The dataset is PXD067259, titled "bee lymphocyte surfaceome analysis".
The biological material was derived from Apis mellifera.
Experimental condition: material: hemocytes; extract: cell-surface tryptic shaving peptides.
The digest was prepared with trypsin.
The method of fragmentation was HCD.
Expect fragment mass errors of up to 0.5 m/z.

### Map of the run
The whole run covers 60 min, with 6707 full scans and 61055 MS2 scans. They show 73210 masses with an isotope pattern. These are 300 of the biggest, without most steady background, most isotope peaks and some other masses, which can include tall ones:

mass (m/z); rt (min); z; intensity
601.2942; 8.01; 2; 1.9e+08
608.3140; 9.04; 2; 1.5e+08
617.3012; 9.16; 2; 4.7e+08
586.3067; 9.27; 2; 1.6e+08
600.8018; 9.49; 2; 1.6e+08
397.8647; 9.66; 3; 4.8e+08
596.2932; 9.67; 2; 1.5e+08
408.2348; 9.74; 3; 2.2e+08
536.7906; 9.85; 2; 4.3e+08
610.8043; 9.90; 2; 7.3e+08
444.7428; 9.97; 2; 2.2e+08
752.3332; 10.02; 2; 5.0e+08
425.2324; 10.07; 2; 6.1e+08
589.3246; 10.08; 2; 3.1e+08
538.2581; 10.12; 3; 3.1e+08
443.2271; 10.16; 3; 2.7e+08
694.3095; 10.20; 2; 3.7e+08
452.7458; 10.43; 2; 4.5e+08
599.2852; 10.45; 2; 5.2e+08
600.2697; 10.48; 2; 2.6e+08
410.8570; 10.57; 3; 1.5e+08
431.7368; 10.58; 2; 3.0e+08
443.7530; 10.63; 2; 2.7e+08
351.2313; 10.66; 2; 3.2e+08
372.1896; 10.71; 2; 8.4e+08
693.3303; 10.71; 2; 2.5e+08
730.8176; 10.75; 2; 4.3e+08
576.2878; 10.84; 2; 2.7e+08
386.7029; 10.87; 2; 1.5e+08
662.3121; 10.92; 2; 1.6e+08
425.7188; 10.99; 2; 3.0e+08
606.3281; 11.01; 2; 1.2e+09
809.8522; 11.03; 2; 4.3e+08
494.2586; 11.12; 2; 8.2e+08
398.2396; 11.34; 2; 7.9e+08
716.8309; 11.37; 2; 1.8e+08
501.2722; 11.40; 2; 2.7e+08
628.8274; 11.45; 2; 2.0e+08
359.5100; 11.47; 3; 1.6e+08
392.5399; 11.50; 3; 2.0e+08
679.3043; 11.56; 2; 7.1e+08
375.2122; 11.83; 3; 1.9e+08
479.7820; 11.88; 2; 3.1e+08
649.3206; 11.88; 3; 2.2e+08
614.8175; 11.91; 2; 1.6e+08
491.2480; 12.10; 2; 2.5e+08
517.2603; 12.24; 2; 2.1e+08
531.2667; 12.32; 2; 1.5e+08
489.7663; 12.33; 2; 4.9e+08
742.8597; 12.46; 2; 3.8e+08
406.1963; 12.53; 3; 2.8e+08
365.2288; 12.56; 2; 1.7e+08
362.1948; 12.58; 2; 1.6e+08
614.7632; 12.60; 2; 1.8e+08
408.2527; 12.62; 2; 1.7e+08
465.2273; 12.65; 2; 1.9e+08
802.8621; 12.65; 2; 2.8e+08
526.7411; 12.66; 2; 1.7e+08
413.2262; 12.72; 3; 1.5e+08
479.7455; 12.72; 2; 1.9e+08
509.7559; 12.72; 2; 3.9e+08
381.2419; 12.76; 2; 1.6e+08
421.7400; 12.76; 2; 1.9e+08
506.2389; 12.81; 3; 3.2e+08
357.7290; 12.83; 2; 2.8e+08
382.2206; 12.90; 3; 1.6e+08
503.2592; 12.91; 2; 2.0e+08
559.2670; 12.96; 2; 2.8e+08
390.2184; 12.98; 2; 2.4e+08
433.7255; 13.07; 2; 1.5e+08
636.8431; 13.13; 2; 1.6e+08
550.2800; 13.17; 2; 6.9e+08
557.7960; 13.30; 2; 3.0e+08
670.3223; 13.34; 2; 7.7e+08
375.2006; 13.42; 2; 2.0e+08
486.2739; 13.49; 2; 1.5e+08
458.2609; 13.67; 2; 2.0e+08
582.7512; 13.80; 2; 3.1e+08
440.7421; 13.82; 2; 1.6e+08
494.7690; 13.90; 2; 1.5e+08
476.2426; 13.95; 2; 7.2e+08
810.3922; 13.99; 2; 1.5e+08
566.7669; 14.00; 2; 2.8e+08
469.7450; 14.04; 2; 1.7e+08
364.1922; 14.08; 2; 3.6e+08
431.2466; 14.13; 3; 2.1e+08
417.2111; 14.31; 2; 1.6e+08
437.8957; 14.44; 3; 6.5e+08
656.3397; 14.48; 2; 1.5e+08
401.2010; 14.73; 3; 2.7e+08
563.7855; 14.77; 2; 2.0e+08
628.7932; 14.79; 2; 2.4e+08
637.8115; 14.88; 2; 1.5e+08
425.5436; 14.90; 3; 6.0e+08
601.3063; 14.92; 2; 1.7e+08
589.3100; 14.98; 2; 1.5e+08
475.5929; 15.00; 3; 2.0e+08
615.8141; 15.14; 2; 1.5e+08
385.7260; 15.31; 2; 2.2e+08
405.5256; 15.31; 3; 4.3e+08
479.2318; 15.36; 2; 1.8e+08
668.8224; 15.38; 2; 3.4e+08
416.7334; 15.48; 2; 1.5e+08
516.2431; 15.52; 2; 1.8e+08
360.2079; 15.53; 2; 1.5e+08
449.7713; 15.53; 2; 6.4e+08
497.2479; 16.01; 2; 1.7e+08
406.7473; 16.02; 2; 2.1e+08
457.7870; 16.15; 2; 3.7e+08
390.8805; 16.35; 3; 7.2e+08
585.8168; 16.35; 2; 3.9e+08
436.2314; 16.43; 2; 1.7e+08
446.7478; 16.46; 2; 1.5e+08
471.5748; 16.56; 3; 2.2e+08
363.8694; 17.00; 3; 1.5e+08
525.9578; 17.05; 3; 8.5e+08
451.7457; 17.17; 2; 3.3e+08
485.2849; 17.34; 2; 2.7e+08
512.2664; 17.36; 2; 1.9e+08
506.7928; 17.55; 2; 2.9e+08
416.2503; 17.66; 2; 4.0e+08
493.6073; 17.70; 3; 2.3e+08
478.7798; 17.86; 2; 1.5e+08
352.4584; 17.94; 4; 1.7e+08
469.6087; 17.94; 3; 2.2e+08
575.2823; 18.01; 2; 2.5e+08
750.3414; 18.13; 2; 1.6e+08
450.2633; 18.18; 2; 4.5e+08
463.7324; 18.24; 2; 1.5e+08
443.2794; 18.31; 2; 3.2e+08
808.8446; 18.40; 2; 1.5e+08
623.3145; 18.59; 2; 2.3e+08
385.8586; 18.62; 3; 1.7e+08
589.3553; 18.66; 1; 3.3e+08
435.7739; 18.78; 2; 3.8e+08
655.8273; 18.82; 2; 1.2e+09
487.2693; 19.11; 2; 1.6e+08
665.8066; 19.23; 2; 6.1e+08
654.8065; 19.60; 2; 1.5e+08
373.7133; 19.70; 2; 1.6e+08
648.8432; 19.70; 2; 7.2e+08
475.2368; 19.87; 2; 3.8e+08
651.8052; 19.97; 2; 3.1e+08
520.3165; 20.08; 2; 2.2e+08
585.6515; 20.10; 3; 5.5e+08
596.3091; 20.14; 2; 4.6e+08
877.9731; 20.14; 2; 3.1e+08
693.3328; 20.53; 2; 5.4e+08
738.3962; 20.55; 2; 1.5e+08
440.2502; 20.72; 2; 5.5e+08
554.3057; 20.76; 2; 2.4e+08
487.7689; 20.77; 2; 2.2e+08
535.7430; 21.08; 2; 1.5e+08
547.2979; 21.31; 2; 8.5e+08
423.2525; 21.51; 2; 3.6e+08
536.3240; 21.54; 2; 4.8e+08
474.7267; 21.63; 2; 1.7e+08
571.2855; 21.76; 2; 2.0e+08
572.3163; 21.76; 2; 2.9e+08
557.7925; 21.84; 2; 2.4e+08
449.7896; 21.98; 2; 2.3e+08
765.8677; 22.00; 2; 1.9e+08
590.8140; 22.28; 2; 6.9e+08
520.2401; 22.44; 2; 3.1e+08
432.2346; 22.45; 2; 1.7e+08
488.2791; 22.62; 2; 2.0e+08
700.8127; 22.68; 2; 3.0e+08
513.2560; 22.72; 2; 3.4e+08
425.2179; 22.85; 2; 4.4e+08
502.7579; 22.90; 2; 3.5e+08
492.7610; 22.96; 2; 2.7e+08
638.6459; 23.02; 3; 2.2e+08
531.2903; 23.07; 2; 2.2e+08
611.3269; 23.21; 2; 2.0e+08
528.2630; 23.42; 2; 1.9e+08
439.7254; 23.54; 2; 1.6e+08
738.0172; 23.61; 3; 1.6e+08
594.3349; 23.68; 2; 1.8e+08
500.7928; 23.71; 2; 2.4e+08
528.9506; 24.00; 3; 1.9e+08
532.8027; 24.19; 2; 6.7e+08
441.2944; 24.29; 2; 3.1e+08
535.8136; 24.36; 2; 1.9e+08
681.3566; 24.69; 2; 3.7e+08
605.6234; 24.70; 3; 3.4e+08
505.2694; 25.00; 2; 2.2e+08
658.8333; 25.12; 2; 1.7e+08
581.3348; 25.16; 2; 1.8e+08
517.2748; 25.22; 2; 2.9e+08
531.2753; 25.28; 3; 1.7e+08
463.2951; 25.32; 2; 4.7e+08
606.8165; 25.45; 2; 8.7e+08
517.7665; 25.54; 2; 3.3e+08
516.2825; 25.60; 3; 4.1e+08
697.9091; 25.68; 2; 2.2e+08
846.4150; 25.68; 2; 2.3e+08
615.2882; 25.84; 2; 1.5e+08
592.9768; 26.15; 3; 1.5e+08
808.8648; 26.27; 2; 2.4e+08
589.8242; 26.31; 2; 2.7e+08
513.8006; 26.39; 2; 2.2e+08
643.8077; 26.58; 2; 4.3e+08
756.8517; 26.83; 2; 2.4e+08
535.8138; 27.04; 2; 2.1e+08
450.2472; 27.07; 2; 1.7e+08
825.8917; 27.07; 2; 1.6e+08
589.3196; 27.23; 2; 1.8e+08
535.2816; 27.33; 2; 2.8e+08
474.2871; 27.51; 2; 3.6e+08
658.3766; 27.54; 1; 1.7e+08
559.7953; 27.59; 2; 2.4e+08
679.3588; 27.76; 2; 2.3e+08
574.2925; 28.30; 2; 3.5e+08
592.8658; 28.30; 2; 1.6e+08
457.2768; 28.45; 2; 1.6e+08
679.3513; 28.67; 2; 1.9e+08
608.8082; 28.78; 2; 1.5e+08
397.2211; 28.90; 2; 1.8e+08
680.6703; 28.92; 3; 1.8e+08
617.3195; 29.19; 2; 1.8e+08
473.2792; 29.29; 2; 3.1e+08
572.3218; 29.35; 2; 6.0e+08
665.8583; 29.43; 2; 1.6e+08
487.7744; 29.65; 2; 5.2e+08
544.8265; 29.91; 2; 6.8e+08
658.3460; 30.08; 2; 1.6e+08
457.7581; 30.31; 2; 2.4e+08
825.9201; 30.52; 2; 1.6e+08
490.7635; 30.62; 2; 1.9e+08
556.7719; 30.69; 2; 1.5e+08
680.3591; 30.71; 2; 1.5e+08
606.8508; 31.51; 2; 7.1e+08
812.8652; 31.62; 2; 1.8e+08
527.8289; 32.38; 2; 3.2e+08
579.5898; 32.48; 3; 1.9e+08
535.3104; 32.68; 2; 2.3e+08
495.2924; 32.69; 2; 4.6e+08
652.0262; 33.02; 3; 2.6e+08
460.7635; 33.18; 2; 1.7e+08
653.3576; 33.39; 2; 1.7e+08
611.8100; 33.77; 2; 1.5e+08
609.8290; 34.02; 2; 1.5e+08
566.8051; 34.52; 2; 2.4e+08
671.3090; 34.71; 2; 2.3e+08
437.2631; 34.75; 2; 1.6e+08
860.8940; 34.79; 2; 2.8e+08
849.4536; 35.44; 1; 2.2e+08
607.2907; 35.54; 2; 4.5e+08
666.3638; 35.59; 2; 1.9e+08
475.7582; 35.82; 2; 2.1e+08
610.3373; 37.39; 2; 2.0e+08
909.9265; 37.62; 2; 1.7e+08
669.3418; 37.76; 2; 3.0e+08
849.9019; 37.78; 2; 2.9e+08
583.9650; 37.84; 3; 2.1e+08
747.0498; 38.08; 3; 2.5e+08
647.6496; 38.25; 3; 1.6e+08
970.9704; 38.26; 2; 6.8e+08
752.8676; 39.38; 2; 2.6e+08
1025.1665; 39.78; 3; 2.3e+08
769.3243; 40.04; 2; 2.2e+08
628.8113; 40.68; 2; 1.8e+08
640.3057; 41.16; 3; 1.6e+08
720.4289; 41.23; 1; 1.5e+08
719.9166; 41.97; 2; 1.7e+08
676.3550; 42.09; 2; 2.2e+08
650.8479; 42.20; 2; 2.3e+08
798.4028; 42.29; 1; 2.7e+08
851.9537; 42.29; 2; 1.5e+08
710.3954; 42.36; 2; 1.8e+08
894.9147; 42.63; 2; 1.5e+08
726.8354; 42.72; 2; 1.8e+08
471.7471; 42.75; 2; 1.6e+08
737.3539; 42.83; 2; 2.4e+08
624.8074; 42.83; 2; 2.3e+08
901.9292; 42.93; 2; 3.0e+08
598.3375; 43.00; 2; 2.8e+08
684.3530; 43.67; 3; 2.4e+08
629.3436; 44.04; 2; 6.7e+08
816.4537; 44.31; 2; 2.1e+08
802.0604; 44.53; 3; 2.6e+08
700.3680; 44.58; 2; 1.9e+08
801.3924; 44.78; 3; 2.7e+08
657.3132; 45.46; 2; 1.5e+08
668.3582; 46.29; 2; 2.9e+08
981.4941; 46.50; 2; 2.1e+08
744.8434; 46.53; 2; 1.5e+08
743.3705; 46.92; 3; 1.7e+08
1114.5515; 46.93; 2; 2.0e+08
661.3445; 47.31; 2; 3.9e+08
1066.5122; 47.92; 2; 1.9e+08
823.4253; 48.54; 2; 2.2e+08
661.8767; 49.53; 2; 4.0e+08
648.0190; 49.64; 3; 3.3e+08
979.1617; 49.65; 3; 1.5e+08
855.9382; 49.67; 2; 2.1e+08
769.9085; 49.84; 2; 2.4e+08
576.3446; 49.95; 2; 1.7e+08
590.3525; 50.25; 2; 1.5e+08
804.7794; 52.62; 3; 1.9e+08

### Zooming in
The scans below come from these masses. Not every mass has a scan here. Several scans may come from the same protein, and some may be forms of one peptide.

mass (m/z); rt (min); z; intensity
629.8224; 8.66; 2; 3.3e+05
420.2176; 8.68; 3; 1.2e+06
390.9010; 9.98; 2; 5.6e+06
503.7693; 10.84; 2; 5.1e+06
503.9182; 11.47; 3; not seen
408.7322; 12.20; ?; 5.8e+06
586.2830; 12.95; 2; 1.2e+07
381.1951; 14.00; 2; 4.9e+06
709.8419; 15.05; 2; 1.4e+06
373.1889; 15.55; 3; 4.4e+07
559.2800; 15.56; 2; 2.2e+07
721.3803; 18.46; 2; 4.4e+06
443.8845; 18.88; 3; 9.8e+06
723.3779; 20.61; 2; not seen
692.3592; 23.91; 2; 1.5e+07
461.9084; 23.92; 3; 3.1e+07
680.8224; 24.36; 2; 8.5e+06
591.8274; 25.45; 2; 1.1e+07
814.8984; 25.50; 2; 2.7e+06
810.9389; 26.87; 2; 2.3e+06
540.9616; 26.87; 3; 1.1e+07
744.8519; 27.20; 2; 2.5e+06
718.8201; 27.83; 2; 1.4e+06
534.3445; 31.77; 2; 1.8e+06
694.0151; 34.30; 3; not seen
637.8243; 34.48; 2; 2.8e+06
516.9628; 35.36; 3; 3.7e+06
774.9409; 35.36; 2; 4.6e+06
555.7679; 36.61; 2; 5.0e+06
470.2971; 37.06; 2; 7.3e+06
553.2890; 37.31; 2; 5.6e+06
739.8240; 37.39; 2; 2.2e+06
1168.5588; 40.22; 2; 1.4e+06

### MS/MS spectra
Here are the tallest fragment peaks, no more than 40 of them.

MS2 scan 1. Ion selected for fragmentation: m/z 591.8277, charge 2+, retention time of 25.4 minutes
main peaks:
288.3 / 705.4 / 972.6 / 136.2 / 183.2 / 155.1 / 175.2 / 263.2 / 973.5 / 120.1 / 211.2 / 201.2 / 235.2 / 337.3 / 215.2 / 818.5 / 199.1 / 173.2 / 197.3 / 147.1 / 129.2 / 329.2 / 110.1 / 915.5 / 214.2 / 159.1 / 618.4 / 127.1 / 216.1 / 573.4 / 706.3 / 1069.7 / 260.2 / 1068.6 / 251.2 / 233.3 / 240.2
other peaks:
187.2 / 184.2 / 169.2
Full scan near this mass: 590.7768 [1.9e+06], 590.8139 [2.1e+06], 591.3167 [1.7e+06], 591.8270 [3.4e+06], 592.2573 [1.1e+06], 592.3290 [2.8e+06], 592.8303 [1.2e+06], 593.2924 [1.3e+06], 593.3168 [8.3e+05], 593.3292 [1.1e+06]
Peptide candidates:
1. LPGPLSSQDLR 0.99
Protein: Manganese-transporting ATPase 13A1 (412741, A0A7M7R6G3)
Peak identities:
m/z 175.2: y1
m/z 183.2: a2
m/z 211.2: b2
m/z 240.2: a3
m/z 251.2: b3-NH3
m/z 288.3: y2
m/z 337.3: a4
m/z 618.4: y5
m/z 705.4: y6
m/z 706.3: y6 13C
m/z 818.5: y7
m/z 915.5: y8
m/z 972.6: y9
m/z 973.5: y9 13C
m/z 1069.7: y10

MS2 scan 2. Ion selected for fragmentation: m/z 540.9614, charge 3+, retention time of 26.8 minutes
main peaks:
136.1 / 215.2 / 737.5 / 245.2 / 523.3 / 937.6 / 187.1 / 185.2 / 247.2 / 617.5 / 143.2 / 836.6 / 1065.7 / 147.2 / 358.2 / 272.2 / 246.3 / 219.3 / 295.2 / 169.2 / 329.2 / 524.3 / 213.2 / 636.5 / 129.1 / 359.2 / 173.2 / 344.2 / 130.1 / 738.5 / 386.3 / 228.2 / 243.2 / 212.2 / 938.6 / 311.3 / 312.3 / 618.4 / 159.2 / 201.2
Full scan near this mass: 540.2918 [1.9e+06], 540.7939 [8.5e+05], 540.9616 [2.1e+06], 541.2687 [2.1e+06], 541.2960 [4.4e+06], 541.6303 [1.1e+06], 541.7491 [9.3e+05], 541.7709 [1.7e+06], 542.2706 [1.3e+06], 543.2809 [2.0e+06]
Peptide candidates:
1. VDELVQTVTLHNPR 0.99
Protein: Manganese-transporting ATPase 13A1 (412741, A0A7M7R6G3)
Peak identities:
m/z 187.1: a2
m/z 215.2: b2
m/z 272.2: y2
m/z 344.2: b3
m/z 386.3: y3
m/z 523.3: y4
m/z 636.5: y5
m/z 737.5: y6
m/z 738.5: y6 13C
m/z 836.6: y7
m/z 937.6: y8
m/z 938.6: y8 13C
m/z 1065.7: y9

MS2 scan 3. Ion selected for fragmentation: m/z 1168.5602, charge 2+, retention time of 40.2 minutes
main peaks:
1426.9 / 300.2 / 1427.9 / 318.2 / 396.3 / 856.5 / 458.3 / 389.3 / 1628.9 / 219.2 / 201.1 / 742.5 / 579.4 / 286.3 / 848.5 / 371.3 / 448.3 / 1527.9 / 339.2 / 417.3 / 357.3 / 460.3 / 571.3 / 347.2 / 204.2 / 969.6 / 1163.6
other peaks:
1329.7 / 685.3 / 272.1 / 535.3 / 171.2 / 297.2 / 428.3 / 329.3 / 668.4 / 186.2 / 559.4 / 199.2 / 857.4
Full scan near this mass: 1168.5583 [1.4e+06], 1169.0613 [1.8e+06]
Peptide candidates:
1. MSVVAGYTTPGSSEINYMTTVK 0.99
Protein: Manganese-transporting ATPase 13A1 (412741, A0A7M7R6G3)
Peak identities:
m/z 201.1: b2-H2O
m/z 219.2: b2
m/z 300.2: b3-H2O
m/z 318.2: b3
m/z 329.3: y3-H2O
m/z 347.2: y3
m/z 389.3: a4
m/z 417.3: b4
m/z 448.3: y4
m/z 460.3: a5
m/z 579.4: y5
m/z 742.5: y6
m/z 856.5: y7
m/z 857.4: y7 13C
m/z 969.6: y8
m/z 1329.7: y12
m/z 1426.9: y13
m/z 1427.9: y13 13C
m/z 1527.9: y14
m/z 1628.9: y15

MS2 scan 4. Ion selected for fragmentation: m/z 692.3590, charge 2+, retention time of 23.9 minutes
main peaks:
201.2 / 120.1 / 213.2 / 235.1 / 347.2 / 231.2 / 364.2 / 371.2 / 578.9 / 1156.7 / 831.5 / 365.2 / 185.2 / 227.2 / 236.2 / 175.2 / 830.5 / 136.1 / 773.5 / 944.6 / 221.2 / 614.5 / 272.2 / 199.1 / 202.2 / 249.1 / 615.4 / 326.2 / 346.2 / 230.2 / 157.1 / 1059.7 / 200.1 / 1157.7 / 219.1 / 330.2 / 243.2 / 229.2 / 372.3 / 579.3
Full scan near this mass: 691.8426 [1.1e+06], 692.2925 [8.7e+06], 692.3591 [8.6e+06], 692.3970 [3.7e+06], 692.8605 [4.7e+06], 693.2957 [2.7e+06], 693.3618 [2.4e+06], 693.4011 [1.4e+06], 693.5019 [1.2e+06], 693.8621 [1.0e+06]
Peptide candidates:
1. DIPDLTDKDVPR 0.99
Protein: 40S ribosomal protein S6 (725647, A0A7M7FYZ7)
Peak identities:
m/z 157.1: y1-H2O
m/z 175.2: y1
m/z 201.2: a2
m/z 229.2: b2
m/z 272.2: y2
m/z 326.2: b3
m/z 371.2: y3
m/z 614.5: y5
m/z 830.5: y7

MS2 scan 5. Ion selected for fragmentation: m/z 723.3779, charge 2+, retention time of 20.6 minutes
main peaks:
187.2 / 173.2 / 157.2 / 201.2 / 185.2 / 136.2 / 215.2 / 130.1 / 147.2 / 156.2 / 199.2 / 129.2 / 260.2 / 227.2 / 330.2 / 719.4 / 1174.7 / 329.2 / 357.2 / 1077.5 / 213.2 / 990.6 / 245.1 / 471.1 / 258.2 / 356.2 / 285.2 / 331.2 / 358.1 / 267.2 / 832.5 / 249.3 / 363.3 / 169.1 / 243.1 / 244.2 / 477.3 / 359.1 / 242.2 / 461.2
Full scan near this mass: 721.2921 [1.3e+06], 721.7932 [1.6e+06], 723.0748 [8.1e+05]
Peptide candidates:
1. SIAPSGTITQDDIK 0.99
Protein: Rho GTPase-activating protein 190 (LOC551731, A0A7M7MMY1)
Peak identities:
m/z 129.2: y1-H2O
m/z 130.1: y1-NH3
m/z 147.2: y1
m/z 173.2: a2
m/z 201.2: b2
m/z 242.2: y2-H2O
m/z 260.2: y2
m/z 357.2: y3-H2O
m/z 719.4: y6
m/z 832.5: y7
m/z 990.6: y9
m/z 1077.5: y10
m/z 1174.7: y11

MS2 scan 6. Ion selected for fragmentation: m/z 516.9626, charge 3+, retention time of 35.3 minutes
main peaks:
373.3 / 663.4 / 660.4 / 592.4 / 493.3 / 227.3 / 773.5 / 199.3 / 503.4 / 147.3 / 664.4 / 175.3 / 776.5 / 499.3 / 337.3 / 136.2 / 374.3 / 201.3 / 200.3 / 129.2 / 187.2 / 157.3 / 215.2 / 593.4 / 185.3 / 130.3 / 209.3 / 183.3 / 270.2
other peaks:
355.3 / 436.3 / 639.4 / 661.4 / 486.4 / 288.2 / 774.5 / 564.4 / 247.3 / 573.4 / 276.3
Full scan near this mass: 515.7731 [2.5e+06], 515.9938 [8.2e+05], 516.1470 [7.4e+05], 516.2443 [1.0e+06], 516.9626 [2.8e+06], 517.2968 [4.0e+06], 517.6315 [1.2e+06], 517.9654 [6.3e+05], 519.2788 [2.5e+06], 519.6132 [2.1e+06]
Peptide candidates:
1. HAQVGVAILSSLPEK 0.99
Protein: Manganese-transporting ATPase 13A1 (412741, A0A7M7R6G3)
Peak identities:
m/z 129.2: y1-H2O
m/z 147.3: y1
m/z 187.2: y3++
m/z 209.3: b2
m/z 247.3: b5++
m/z 276.3: y2
m/z 337.3: b3
m/z 355.3: y3-H2O
m/z 373.3: y3
m/z 374.3: y3 13C
m/z 436.3: b4
m/z 486.4: y4
m/z 493.3: b5
m/z 564.4: a6
m/z 573.4: y5
m/z 592.4: b6
m/z 593.4: b6 13C
m/z 660.4: y6
m/z 661.4: y6 13C
m/z 663.4: b7
m/z 664.4: b7 13C
m/z 773.5: y7
m/z 774.5: y7 13C
m/z 776.5: b8

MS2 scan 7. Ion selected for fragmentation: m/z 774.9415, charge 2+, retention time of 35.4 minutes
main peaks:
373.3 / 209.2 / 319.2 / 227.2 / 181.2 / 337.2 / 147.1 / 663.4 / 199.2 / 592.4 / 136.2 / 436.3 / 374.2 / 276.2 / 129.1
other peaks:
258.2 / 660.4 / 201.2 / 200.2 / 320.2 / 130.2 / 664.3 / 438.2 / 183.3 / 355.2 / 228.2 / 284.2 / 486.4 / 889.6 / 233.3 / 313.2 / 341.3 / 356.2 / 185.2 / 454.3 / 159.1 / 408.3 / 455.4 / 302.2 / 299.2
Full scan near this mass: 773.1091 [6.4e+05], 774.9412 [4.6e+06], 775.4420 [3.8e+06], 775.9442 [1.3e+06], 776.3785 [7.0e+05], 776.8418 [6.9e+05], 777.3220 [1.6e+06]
Same neutral mass as scan 6, in a different charge state and at about the same time. Recurring here: scan 6's b4, b6, b7, y1, y2, y3, y4 and y6.
Peptide candidates:
1. HAQVGVAILSSLPEK 0.99
Protein: Manganese-transporting ATPase 13A1 (412741, A0A7M7R6G3)
Peak identities:
m/z 129.1: y1-H2O
m/z 147.1: y1
m/z 181.2: a2
m/z 209.2: b2
m/z 258.2: y2-H2O
m/z 276.2: y2
m/z 319.2: b3-H2O
m/z 337.2: b3
m/z 355.2: y3-H2O
m/z 373.3: y3
m/z 374.2: y3 13C
m/z 408.3: a4
m/z 436.3: b4
m/z 486.4: y4
m/z 592.4: b6
m/z 660.4: y6
m/z 663.4: b7
m/z 664.3: b7 13C
m/z 889.6: b9

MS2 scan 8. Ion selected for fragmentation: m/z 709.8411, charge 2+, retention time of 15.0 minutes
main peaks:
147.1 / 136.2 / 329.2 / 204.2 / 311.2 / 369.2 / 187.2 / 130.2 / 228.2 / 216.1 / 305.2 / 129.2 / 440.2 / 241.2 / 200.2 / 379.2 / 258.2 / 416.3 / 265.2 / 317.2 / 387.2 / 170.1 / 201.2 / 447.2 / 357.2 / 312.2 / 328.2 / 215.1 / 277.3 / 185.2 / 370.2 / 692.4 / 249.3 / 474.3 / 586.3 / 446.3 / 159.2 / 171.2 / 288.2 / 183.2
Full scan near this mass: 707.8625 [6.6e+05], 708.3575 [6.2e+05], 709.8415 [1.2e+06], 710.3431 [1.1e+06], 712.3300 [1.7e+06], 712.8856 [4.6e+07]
Peptide candidates:
1. EEQAQITSQVTGQ 0.90
Protein: AP-2 complex subunit mu (408418, A0A7M7R4I8)
Peak identities:
m/z 129.2: y1-H2O
m/z 147.1: y1
m/z 204.2: y2
m/z 241.2: b2-H2O
m/z 288.2: y3-NH3
m/z 305.2: y3
m/z 369.2: b3-H2O
m/z 387.2: b3
m/z 440.2: b4-H2O
m/z 586.3: b5

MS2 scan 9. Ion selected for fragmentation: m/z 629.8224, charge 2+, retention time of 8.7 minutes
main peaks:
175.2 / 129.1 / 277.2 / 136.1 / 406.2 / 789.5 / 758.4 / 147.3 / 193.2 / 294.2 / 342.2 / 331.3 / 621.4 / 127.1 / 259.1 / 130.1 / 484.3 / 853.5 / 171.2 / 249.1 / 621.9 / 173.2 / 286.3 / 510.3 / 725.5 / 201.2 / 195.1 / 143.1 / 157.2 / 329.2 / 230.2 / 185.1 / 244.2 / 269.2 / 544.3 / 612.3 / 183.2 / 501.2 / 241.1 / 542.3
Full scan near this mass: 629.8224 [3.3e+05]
Peptide candidates:
1. REEELTPTQR 0.99
Protein: Lysophospholipid acyltransferase 2 (LOC552342, A0A7M7TG15)
Peak identities:
m/z 129.1: a1
m/z 157.2: y1-H2O
m/z 175.2: y1
m/z 269.2: b2-NH3
m/z 286.3: b2
m/z 501.2: y4
m/z 544.3: b4
m/z 758.4: b6

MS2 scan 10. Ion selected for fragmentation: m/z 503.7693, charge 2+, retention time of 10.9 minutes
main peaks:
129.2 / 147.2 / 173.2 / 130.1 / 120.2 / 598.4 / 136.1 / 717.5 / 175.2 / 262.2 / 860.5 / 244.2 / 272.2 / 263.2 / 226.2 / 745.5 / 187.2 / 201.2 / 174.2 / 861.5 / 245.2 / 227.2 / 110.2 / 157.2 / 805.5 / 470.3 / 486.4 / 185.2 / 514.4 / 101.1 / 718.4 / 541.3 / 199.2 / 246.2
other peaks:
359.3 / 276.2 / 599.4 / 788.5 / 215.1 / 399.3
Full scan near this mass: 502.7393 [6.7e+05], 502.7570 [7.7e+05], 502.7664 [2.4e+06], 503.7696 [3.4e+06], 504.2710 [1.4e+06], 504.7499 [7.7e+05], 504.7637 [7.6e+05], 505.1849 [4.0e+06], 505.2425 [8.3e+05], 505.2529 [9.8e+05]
Peptide candidates:
1. RLEAAGFDK 0.95
Protein: Barrier-to-autointegration factor-like protein (551625, A0A7M7R7R7)
Peak identities:
m/z 120.2: imm F
m/z 129.2: a1
m/z 147.2: y1
m/z 244.2: y2-H2O
m/z 262.2: y2
m/z 399.3: b3
m/z 470.3: b4
m/z 541.3: b5
m/z 598.4: b6
m/z 599.4: b6 13C
m/z 745.5: b7
m/z 860.5: b8
m/z 861.5: b8 13C

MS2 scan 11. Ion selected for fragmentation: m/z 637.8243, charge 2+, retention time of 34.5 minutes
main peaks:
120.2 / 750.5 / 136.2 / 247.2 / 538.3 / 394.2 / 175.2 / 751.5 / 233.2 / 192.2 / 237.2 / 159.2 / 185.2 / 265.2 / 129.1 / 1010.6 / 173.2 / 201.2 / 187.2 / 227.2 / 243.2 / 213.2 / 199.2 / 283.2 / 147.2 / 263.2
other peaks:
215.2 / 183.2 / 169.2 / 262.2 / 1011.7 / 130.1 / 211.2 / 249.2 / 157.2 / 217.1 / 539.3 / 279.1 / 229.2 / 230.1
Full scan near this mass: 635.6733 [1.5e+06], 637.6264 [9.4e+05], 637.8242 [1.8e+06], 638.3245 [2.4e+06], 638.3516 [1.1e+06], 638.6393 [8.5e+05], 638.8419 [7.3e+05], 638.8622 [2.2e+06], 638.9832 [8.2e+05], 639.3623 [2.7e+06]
Peptide candidates:
1. YTFIPDYTVR 0.80
Protein: Metal transporter CNNM4 isoform X1 (LOC552800, A0A7M7MUZ2), if the peptide is right
Peak identities:
m/z 120.2: imm F
m/z 157.2: y1-H2O
m/z 175.2: y1
m/z 237.2: a2
m/z 247.2: b2-H2O
m/z 265.2: b2
m/z 394.2: b3-H2O
m/z 538.3: y4
m/z 539.3: y4 13C
m/z 750.5: y6
m/z 751.5: y6 13C
m/z 1010.6: y8
m/z 1011.7: y8 13C

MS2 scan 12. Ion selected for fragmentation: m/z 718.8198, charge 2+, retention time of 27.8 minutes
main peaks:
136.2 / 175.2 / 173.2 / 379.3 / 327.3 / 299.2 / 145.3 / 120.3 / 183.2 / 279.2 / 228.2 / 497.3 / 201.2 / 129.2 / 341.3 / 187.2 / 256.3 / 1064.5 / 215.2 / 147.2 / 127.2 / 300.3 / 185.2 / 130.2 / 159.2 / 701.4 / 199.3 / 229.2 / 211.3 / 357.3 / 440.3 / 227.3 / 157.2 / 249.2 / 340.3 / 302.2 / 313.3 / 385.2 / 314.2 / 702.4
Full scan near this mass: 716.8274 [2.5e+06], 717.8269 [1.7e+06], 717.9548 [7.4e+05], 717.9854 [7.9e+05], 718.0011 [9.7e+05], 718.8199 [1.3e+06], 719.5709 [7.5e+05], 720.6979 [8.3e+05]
Peptide candidates:
1. TATVEDYYDGFR 0.90
Protein: Lysophospholipid acyltransferase 2 (LOC552342, A0A7M7TG15)
Peak identities:
m/z 120.3: imm F
m/z 136.2: imm Y
m/z 145.3: a2
m/z 157.2: y1-H2O
m/z 173.2: b2
m/z 175.2: y1
m/z 256.3: b3-H2O
m/z 379.3: y3
m/z 1064.5: y8

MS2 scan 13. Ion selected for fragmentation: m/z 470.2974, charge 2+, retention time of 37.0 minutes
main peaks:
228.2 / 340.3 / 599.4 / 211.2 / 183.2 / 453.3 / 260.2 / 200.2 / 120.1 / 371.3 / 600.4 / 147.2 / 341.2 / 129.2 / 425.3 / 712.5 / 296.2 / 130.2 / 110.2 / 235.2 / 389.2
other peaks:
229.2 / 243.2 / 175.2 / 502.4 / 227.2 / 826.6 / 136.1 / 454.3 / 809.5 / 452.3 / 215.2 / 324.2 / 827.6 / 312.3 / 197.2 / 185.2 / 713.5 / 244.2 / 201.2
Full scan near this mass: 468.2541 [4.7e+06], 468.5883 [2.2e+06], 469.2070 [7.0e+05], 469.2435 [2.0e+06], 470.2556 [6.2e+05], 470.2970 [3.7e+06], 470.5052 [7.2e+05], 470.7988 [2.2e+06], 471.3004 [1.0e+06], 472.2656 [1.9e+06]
Peptide candidates:
1. INLPLEIK 0.99
Protein: Manganese-transporting ATPase 13A1 (412741, A0A7M7R6G3)
Peak identities:
m/z 129.2: y1-H2O
m/z 147.2: y1
m/z 200.2: a2
m/z 211.2: b2-NH3
m/z 228.2: b2
m/z 243.2: y2-NH3
m/z 260.2: y2
m/z 324.2: b3-NH3
m/z 371.3: y3-H2O
m/z 389.2: y3
m/z 502.4: y4
m/z 599.4: y5
m/z 600.4: y5 13C
m/z 712.5: y6
m/z 713.5: y6 13C
m/z 809.5: y7-NH3
m/z 826.6: y7

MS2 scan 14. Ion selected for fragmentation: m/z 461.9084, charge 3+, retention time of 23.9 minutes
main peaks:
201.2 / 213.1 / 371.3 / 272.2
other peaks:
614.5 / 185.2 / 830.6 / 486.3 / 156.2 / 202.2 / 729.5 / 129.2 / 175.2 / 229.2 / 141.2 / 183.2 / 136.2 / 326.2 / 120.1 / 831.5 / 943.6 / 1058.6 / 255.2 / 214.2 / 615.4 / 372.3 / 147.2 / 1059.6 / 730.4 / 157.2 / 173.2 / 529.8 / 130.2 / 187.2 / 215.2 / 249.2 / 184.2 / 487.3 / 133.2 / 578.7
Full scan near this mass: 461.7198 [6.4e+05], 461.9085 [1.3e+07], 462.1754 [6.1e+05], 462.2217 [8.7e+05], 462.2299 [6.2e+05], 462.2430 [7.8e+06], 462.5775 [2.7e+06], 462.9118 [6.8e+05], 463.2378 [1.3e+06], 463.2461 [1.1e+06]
The same neutral mass as scan 4, at another charge and at about the same time. Recurring here: scan 4's b2, b3, y1, y2, y3, y5 and y7.
Peptide candidates:
1. DIPDLTDKDVPR 0.99
Protein: 40S ribosomal protein S6 (725647, A0A7M7FYZ7)
Peak identities:
m/z 175.2: y1
m/z 201.2: a2
m/z 229.2: b2
m/z 255.2: y2-NH3
m/z 272.2: y2
m/z 326.2: b3
m/z 371.3: y3
m/z 372.3: y3 13C
m/z 486.3: y4
m/z 487.3: y4 13C
m/z 529.8: y9++
m/z 614.5: y5
m/z 615.4: y5 13C
m/z 729.5: y6
m/z 730.4: y6 13C
m/z 830.6: y7
m/z 831.5: y7 13C
m/z 943.6: y8
m/z 1058.6: y9
m/z 1059.6: y9 13C

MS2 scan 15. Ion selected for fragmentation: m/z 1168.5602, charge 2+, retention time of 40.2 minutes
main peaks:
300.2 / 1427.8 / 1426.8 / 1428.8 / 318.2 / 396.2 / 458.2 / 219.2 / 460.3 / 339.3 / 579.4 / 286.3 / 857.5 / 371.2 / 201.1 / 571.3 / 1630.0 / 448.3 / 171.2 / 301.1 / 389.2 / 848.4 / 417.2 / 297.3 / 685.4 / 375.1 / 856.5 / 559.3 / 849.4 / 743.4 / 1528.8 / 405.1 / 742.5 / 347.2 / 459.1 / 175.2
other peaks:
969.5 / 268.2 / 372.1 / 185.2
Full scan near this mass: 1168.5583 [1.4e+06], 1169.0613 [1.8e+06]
Same precursor as scan 3 and at about the same time. The peaks in common include that scan's b4, y3, y4, y5, y6, y7, y8 and y13.
Peptide candidates:
1. MSVVAGYTTPGSSEINYMTTVK 0.90
Protein: Manganese-transporting ATPase 13A1 (412741, A0A7M7R6G3)
Peak identities:
m/z 201.1: b2-H2O
m/z 219.2: b2
m/z 300.2: b3-H2O
m/z 318.2: b3
m/z 347.2: y3
m/z 417.2: b4
m/z 448.3: y4
m/z 460.3: a5
m/z 579.4: y5
m/z 742.5: y6
m/z 856.5: y7
m/z 969.5: y8
m/z 1426.8: y13

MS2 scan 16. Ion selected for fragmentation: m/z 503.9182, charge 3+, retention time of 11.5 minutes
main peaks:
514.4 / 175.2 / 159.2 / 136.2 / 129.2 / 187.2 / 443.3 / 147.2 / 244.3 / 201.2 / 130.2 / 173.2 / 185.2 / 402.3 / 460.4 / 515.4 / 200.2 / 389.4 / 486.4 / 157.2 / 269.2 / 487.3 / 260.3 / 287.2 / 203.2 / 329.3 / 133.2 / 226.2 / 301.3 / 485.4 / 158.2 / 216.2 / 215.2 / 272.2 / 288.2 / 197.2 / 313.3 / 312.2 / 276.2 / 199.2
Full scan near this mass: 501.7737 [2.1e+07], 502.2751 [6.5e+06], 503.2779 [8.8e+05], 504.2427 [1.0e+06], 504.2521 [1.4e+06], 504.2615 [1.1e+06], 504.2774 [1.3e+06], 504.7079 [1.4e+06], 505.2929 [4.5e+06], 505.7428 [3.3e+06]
Peptide candidates:
1. NEHTISNSIANGPR 0.90
Protein: Manganese-transporting ATPase 13A1 (412741, A0A7M7R6G3)
Peak identities:
m/z 157.2: y1-H2O
m/z 175.2: y1
m/z 216.2: a2
m/z 226.2: b2-H2O
m/z 244.3: b2
m/z 272.2: y2
m/z 312.2: y3-NH3
m/z 329.3: y3
m/z 443.3: y4
m/z 514.4: y5
m/z 515.4: y5 13C

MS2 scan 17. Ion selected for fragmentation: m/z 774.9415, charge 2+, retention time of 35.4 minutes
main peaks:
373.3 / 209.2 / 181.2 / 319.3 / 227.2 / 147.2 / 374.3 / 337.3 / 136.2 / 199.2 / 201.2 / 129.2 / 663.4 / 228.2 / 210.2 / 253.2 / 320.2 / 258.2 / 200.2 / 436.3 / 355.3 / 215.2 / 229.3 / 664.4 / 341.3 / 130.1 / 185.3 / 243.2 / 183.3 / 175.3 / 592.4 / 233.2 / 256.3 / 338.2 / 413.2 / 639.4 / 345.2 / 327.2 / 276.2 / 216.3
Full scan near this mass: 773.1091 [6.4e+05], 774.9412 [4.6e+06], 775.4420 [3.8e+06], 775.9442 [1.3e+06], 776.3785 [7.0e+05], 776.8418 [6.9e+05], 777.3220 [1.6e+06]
Same precursor as scan 7 and at about the same time. Recurring here: scan 7's b2, b3, b4, b6, b7, y1, y2 and y3.
Peptide candidates:
1. HAQVGVAILSSLPEK 0.99
Protein: Manganese-transporting ATPase 13A1 (412741, A0A7M7R6G3)
Peak identities:
m/z 129.2: y1-H2O
m/z 147.2: y1
m/z 181.2: a2
m/z 209.2: b2
m/z 258.2: y2-H2O
m/z 276.2: y2
m/z 319.3: b3-H2O
m/z 337.3: b3
m/z 355.3: y3-H2O
m/z 373.3: y3
m/z 436.3: b4
m/z 592.4: b6
m/z 663.4: b7

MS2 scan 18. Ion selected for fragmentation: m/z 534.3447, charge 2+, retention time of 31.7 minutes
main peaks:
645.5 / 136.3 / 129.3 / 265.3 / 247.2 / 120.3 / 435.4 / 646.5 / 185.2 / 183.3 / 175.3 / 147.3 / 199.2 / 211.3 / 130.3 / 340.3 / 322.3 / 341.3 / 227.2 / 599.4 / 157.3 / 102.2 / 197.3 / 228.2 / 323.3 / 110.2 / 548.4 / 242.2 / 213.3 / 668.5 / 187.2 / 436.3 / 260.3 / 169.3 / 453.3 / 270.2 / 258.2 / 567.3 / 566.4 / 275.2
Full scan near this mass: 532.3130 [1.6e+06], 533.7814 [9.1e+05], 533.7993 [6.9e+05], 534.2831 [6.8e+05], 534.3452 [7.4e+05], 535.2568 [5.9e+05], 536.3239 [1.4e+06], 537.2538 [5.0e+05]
Against scan 13, this peptide measures about 128.09 Da heavier. The peaks in common include scan 13's y1, y2 and y5.
Peptide candidates:
1. KINLPLEIK 0.90
Protein: Manganese-transporting ATPase 13A1 (412741, A0A7M7R6G3)
Peak identities:
m/z 147.3: y1
m/z 242.2: b2
m/z 260.3: y2
m/z 548.4: b5-H2O
m/z 566.4: b5
m/z 599.4: y5

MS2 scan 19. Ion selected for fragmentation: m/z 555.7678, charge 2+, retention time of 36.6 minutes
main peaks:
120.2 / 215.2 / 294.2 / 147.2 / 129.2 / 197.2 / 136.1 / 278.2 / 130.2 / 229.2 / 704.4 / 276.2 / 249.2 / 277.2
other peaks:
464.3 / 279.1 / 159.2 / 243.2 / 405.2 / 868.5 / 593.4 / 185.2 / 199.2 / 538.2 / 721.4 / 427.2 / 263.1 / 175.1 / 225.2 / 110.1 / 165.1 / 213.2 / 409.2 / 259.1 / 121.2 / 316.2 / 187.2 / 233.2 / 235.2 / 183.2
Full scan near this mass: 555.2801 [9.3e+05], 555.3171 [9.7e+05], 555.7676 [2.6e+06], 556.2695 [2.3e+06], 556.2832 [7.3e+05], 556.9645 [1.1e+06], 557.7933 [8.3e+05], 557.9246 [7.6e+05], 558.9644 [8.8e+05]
Peptide candidates:
1. ELFQEWMK 0.99
Protein: Barrier-to-autointegration factor-like protein (551625, A0A7M7R7R7)
Peak identities:
m/z 120.2: imm F
m/z 129.2: y1-H2O
m/z 147.2: y1
m/z 159.2: imm W
m/z 215.2: a2
m/z 225.2: b2-H2O
m/z 243.2: b2
m/z 278.2: y2
m/z 464.3: y3
m/z 593.4: y4
m/z 704.4: y5-NH3
m/z 721.4: y5
m/z 868.5: y6

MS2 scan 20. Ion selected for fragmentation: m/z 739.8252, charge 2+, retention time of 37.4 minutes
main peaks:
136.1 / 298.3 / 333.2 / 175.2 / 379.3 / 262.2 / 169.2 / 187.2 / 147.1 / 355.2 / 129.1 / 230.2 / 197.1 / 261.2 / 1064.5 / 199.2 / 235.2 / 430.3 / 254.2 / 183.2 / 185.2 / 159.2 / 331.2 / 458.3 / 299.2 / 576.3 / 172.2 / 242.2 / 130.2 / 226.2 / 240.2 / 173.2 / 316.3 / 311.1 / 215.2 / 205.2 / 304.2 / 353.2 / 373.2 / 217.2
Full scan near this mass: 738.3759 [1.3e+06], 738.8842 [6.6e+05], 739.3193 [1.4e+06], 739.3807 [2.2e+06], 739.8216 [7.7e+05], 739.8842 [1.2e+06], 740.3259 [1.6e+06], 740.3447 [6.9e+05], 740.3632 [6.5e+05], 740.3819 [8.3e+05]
Relative to scan 12, the neutral mass is about 42.01 Da heavier. Recurring here: scan 12's y1, y3 and y8. Moved by the same mass: scan 12's b2 to 215.2.
Peptide candidates:
1. (ac)-TATVEDYYDGFR 0.90
Protein: Lysophospholipid acyltransferase 2 (LOC552342, A0A7M7TG15)
Peak identities:
m/z 136.1: imm Y
m/z 175.2: y1
m/z 187.2: a2
m/z 197.1: b2-H2O
m/z 215.2: b2
m/z 298.3: b3-H2O
m/z 304.2: y2-H2O
m/z 316.3: b3
m/z 379.3: y3
m/z 1064.5: y8

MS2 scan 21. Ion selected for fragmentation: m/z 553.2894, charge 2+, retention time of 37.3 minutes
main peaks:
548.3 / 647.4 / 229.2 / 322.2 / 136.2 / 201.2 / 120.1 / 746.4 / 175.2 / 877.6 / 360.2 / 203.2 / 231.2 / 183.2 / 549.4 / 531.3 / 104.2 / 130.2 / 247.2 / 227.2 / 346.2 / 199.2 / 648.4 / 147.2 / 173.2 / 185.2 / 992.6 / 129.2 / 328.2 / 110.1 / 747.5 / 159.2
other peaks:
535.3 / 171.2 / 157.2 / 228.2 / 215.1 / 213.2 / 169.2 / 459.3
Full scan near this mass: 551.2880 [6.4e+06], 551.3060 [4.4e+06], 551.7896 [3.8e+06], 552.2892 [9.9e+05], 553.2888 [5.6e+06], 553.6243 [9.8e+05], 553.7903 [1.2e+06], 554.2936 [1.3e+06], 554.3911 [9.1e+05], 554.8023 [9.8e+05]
Peptide candidates:
1. LDMVVPEFR 0.99
Protein: Manganese-transporting ATPase 13A1 (412741, A0A7M7R6G3)
Peak identities:
m/z 104.2: imm M
m/z 120.1: imm F
m/z 157.2: y1-H2O
m/z 175.2: y1
m/z 201.2: a2
m/z 229.2: b2
m/z 322.2: y2
m/z 360.2: b3
m/z 459.3: b4
m/z 531.3: y4-NH3
m/z 548.3: y4
m/z 549.4: y4 13C
m/z 647.4: y5
m/z 648.4: y5 13C
m/z 746.4: y6
m/z 747.5: y6 13C
m/z 877.6: y7
m/z 992.6: y8

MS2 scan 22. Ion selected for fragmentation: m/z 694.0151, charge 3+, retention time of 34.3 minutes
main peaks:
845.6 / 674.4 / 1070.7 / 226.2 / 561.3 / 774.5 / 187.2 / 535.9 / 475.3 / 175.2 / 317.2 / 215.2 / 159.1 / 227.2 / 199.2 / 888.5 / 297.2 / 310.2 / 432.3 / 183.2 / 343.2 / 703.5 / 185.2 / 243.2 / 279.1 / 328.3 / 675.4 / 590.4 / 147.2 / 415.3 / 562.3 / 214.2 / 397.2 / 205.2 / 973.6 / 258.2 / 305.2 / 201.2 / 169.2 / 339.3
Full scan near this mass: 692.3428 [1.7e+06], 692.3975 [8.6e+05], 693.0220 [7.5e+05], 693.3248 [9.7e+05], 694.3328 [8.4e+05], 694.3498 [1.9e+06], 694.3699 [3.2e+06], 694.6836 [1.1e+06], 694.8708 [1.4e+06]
Peptide candidates:
1. SAPINHGTTSPETLLEDAAR 0.90
Protein: Ubiquitin carboxyl-terminal hydrolase (409387, A0A7M7TF04)
Peak identities:
m/z 159.1: b2
m/z 175.2: y1
m/z 317.2: y3
m/z 339.3: b7++
m/z 432.3: y4
m/z 561.3: y5
m/z 562.3: y5 13C
m/z 674.4: y6
m/z 675.4: y6 13C
m/z 888.5: y8

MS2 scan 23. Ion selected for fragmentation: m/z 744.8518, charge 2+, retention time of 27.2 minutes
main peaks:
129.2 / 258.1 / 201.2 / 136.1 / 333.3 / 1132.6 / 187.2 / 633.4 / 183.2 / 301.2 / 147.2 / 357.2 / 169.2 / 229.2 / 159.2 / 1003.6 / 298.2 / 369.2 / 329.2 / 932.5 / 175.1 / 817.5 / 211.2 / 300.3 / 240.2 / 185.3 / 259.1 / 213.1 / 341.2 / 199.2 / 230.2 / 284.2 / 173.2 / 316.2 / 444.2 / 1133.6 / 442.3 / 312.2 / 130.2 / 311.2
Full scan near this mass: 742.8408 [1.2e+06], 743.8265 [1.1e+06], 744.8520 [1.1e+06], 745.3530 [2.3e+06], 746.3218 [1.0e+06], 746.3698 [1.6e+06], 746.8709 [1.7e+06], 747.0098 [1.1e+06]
Peptide candidates:
1. GAEVEADALGNEWK 0.99
Protein: 40S ribosomal protein S6 (725647, A0A7M7FYZ7)
Peak identities:
m/z 129.2: b2 or y1-H2O
m/z 147.2: y1
m/z 159.2: imm W
m/z 240.2: b3-H2O
m/z 258.1: b3
m/z 316.2: y2-NH3
m/z 329.2: a4
m/z 333.3: y2
m/z 357.2: b4
m/z 444.2: y3-H2O
m/z 633.4: y5
m/z 817.5: y7
m/z 932.5: y8
m/z 1003.6: y9
m/z 1132.6: y10
m/z 1133.6: y10 13C

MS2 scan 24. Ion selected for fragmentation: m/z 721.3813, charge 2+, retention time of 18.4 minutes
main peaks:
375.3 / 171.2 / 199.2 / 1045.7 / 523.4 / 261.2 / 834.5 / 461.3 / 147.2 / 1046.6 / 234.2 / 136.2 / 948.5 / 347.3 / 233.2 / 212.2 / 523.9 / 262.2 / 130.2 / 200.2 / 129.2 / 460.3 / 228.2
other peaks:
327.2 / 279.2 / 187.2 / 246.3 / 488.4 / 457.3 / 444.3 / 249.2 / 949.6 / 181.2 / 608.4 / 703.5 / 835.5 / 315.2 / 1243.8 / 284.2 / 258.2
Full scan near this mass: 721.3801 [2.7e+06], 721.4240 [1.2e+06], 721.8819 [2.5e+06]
Peptide candidates:
1. VVPTPNN(deam)GSSELVK 0.85
Protein: Manganese-transporting ATPase 13A1 (412741, A0A7M7R6G3)
Peak identities:
m/z 129.2: y1-H2O
m/z 130.2: y1-NH3
m/z 147.2: y1
m/z 171.2: a2
m/z 181.2: b2-H2O
m/z 199.2: b2
m/z 228.2: y2-H2O
m/z 246.3: y2
m/z 279.2: b3-NH3
m/z 488.4: y4
m/z 523.4: y10++
m/z 608.4: b6
m/z 834.5: y8
m/z 835.5: y8 13C
m/z 948.5: y9
m/z 949.6: y9 13C
m/z 1045.7: y10
m/z 1046.6: y10 13C
m/z 1243.8: y12

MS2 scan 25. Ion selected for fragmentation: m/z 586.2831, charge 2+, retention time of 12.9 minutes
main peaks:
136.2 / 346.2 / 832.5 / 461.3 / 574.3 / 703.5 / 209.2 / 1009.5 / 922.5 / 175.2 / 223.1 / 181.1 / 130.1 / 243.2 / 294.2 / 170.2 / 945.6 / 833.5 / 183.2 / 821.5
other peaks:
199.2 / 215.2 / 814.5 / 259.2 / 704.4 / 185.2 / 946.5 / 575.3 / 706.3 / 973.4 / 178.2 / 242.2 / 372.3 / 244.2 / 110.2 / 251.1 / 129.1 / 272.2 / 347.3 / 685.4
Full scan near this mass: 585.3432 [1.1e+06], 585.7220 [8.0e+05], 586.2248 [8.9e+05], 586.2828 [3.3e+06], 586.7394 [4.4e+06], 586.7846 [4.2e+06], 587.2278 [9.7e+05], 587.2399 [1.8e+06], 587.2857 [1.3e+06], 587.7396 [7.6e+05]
Peptide candidates:
1. EPIEEIDGNR 0.99
Protein: Manganese-transporting ATPase 13A1 (412741, A0A7M7R6G3)
Peak identities:
m/z 175.2: y1
m/z 199.2: a2
m/z 209.2: b2-H2O
m/z 272.2: y2-NH3
m/z 346.2: y3
m/z 461.3: y4
m/z 574.3: y5
m/z 575.3: y5 13C
m/z 685.4: y6-H2O
m/z 703.5: y6
m/z 704.4: y6 13C
m/z 814.5: y7-H2O
m/z 832.5: y7
m/z 833.5: y7 13C
m/z 945.6: y8
m/z 946.5: y8 13C

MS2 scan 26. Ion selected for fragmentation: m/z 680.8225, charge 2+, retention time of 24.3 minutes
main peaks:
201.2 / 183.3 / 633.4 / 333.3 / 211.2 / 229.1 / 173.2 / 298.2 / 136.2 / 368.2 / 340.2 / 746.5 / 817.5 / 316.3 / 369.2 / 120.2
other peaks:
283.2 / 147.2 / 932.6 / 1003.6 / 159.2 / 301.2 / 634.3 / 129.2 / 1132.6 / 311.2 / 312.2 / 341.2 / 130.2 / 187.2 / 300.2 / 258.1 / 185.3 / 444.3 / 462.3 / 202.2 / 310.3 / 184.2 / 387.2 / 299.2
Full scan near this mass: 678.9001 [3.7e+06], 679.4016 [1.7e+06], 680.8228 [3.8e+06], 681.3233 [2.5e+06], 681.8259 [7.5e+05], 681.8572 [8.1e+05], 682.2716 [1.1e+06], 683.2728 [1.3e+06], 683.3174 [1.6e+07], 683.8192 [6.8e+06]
Compared with scan 23, the neutral mass is about 128.06 Da lighter. Shared peaks include scan 23's y1, y2, y5, y7, y8, y9 and y10. Shifted by that mass: that scan's b4 to 229.1 (b2 here).
Peptide candidates:
1. EVEADALGNEWK 0.99
Protein: 40S ribosomal protein S6 (725647, A0A7M7FYZ7)
Peak identities:
m/z 129.2: y1-H2O
m/z 147.2: y1
m/z 159.2: imm W
m/z 201.2: a2
m/z 211.2: b2-H2O
m/z 229.1: b2
m/z 316.3: y2-NH3
m/z 333.3: y2
m/z 340.2: b3-H2O
m/z 444.3: y3-H2O
m/z 462.3: y3
m/z 633.4: y5
m/z 634.3: y5 13C
m/z 746.5: y6
m/z 817.5: y7
m/z 932.6: y8
m/z 1003.6: y9
m/z 1132.6: y10

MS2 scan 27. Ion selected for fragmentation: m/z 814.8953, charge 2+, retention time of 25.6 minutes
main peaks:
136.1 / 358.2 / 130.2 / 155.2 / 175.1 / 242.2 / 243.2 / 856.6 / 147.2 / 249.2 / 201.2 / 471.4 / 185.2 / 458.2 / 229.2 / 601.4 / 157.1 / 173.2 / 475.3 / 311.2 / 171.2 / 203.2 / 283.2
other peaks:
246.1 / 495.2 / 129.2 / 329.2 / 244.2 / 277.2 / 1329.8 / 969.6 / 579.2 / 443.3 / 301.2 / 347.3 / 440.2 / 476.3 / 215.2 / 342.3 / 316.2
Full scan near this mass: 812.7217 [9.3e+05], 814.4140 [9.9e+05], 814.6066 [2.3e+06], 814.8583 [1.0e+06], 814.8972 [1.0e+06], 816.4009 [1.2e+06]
Against scan 3, the neutral mass is about 707.33 Da lighter. Shared peaks include scan 3's y3, y5, y7, y8 and y12.
Peptide candidates:
1. TTPGSSEINYMTTVK 0.99
Protein: Manganese-transporting ATPase 13A1 (412741, A0A7M7R6G3)
Peak identities:
m/z 129.2: y1-H2O
m/z 130.2: y1-NH3
m/z 136.1: imm Y
m/z 147.2: y1
m/z 175.1: a2
m/z 185.2: b2-H2O
m/z 203.2: b2
m/z 229.2: y2-NH3
m/z 246.1: y2
m/z 329.2: a4 or y3-H2O
m/z 347.3: y3
m/z 579.2: y5
m/z 856.6: y7
m/z 969.6: y8
m/z 1329.8: y12

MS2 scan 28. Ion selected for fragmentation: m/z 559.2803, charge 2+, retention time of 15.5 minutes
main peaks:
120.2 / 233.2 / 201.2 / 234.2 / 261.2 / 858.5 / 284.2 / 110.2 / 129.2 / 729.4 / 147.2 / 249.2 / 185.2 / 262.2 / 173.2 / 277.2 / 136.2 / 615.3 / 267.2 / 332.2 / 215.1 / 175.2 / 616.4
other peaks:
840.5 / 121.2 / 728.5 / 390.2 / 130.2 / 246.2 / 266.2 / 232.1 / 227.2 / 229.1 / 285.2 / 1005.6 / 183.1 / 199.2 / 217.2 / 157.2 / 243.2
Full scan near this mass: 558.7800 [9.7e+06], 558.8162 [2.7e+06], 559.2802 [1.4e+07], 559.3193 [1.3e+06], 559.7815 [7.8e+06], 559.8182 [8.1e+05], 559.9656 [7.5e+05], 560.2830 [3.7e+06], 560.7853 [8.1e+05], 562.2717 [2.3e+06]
Peptide candidates:
1. LFEISDEHK 0.99
Protein: 40S ribosomal protein S6 (725647, A0A7M7FYZ7)
Peak identities:
m/z 110.2: imm H
m/z 120.2: imm F
m/z 129.2: y1-H2O
m/z 147.2: y1
m/z 233.2: a2
m/z 243.2: b2-H2O
m/z 261.2: b2
m/z 266.2: y2-H2O
m/z 267.2: y2-NH3
m/z 284.2: y2
m/z 390.2: b3
m/z 615.3: y5
m/z 728.5: y6
m/z 840.5: y7-NH3

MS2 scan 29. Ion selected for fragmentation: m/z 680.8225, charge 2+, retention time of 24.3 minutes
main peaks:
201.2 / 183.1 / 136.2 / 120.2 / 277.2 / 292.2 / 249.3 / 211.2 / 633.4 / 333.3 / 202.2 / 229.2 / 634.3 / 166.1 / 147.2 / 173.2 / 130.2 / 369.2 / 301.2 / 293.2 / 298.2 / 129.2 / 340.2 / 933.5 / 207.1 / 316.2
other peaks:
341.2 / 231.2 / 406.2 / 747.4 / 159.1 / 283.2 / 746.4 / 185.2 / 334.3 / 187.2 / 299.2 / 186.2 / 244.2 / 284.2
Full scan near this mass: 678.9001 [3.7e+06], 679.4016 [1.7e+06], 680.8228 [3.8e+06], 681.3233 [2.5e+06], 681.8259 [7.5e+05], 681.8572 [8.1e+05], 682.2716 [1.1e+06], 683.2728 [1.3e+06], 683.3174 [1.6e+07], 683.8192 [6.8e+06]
The same precursor as scan 26 and at about the same time. Shared peaks include that scan's b2, y1, y2, y5 and y6.
Peptide candidates:
1. EVEADALGNEWK 0.90
Protein: 40S ribosomal protein S6 (725647, A0A7M7FYZ7)
Peak identities:
m/z 129.2: y1-H2O
m/z 130.2: y1-NH3
m/z 147.2: y1
m/z 159.1: imm W
m/z 201.2: a2
m/z 211.2: b2-H2O
m/z 229.2: b2
m/z 316.2: y2-NH3
m/z 333.3: y2
m/z 340.2: b3-H2O
m/z 633.4: y5
m/z 746.4: y6

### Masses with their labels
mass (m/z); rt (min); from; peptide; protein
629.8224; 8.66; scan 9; REEELTPTQR; Lysophospholipid acyltransferase 2 (A0A7M7TG15)
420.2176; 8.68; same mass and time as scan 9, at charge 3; REEELTPTQR; Lysophospholipid acyltransferase 2 (A0A7M7TG15)
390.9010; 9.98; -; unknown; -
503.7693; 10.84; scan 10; RLEAAGFDK; Barrier-to-autointegration factor-like protein (A0A7M7R7R7)
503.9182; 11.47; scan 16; NEHTISNSIANGPR; Manganese-transporting ATPase 13A1 (A0A7M7R6G3)
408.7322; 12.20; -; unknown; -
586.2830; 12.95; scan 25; EPIEEIDGNR; Manganese-transporting ATPase 13A1 (A0A7M7R6G3)
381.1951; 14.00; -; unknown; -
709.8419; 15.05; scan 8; EEQAQITSQVTGQ; AP-2 complex subunit mu (A0A7M7R4I8)
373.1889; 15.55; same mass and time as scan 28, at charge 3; LFEISDEHK; 40S ribosomal protein S6 (A0A7M7FYZ7)
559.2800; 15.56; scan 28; LFEISDEHK; 40S ribosomal protein S6 (A0A7M7FYZ7)
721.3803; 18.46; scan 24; VVPTPNN(deam)GSSELVK; Manganese-transporting ATPase 13A1 (A0A7M7R6G3)
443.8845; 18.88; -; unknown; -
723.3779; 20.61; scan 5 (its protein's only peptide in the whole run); SIAPSGTITQDDIK; Rho GTPase-activating protein 190 (A0A7M7MMY1) (rests on one peptide)
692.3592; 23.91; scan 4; DIPDLTDKDVPR; 40S ribosomal protein S6 (A0A7M7FYZ7)
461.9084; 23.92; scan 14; DIPDLTDKDVPR; 40S ribosomal protein S6 (A0A7M7FYZ7)
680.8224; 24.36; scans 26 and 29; EVEADALGNEWK; 40S ribosomal protein S6 (A0A7M7FYZ7)
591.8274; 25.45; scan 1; LPGPLSSQDLR; Manganese-transporting ATPase 13A1 (A0A7M7R6G3)
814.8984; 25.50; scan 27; TTPGSSEINYMTTVK; Manganese-transporting ATPase 13A1 (A0A7M7R6G3)
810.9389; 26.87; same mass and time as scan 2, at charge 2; VDELVQTVTLHNPR; Manganese-transporting ATPase 13A1 (A0A7M7R6G3)
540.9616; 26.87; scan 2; VDELVQTVTLHNPR; Manganese-transporting ATPase 13A1 (A0A7M7R6G3)
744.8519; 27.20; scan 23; GAEVEADALGNEWK; 40S ribosomal protein S6 (A0A7M7FYZ7)
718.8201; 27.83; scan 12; TATVEDYYDGFR; Lysophospholipid acyltransferase 2 (A0A7M7TG15)
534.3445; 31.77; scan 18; KINLPLEIK; Manganese-transporting ATPase 13A1 (A0A7M7R6G3)
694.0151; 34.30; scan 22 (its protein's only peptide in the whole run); SAPINHGTTSPETLLEDAAR; Ubiquitin carboxyl-terminal hydrolase (A0A7M7TF04) (rests on one peptide)
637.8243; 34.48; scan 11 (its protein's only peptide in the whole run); YTFIPDYTVR (uncertain); Metal transporter CNNM4 isoform X1 (A0A7M7MUZ2), if the peptide is right (rests on one peptide)
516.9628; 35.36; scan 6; HAQVGVAILSSLPEK; Manganese-transporting ATPase 13A1 (A0A7M7R6G3)
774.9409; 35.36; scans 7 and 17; HAQVGVAILSSLPEK; Manganese-transporting ATPase 13A1 (A0A7M7R6G3)
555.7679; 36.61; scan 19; ELFQEWMK; Barrier-to-autointegration factor-like protein (A0A7M7R7R7)
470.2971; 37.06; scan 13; INLPLEIK; Manganese-transporting ATPase 13A1 (A0A7M7R6G3)
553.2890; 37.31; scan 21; LDMVVPEFR; Manganese-transporting ATPase 13A1 (A0A7M7R6G3)
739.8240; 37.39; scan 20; (ac)-TATVEDYYDGFR; Lysophospholipid acyltransferase 2 (A0A7M7TG15)
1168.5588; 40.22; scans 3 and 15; MSVVAGYTTPGSSEINYMTTVK; Manganese-transporting ATPase 13A1 (A0A7M7R6G3)

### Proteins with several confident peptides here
- Scans 1, 2, 3, 6, 7, 13, 15, 16, 17, 18, 21, 24, 25 and 27: 11 peptides of Manganese-transporting ATPase 13A1 (412741, A0A7M7R6G3). These scans cover residues 9-22, 101-114, 179-187, 314-323, 584-605, 644-654, 739-747, 826-840 and 851-864 of its 1164 residues.
- Scans 4, 14, 23, 26, 28 and 29: 4 peptides of 40S ribosomal protein S6 (725647, A0A7M7FYZ7). These scans cover residues 15-23, 33-46 and 120-131 of its 251 residues.
- Scans 9, 12 and 20: 2 peptides of Lysophospholipid acyltransferase 2 (LOC552342, A0A7M7TG15). These scans cover residues 2-13 and 157-166 of its 499 residues.
- Scans 10 and 19: 2 peptides of Barrier-to-autointegration factor-like protein (551625, A0A7M7R7R7). These scans cover residues 34-42 and 58-65 of its 90 residues.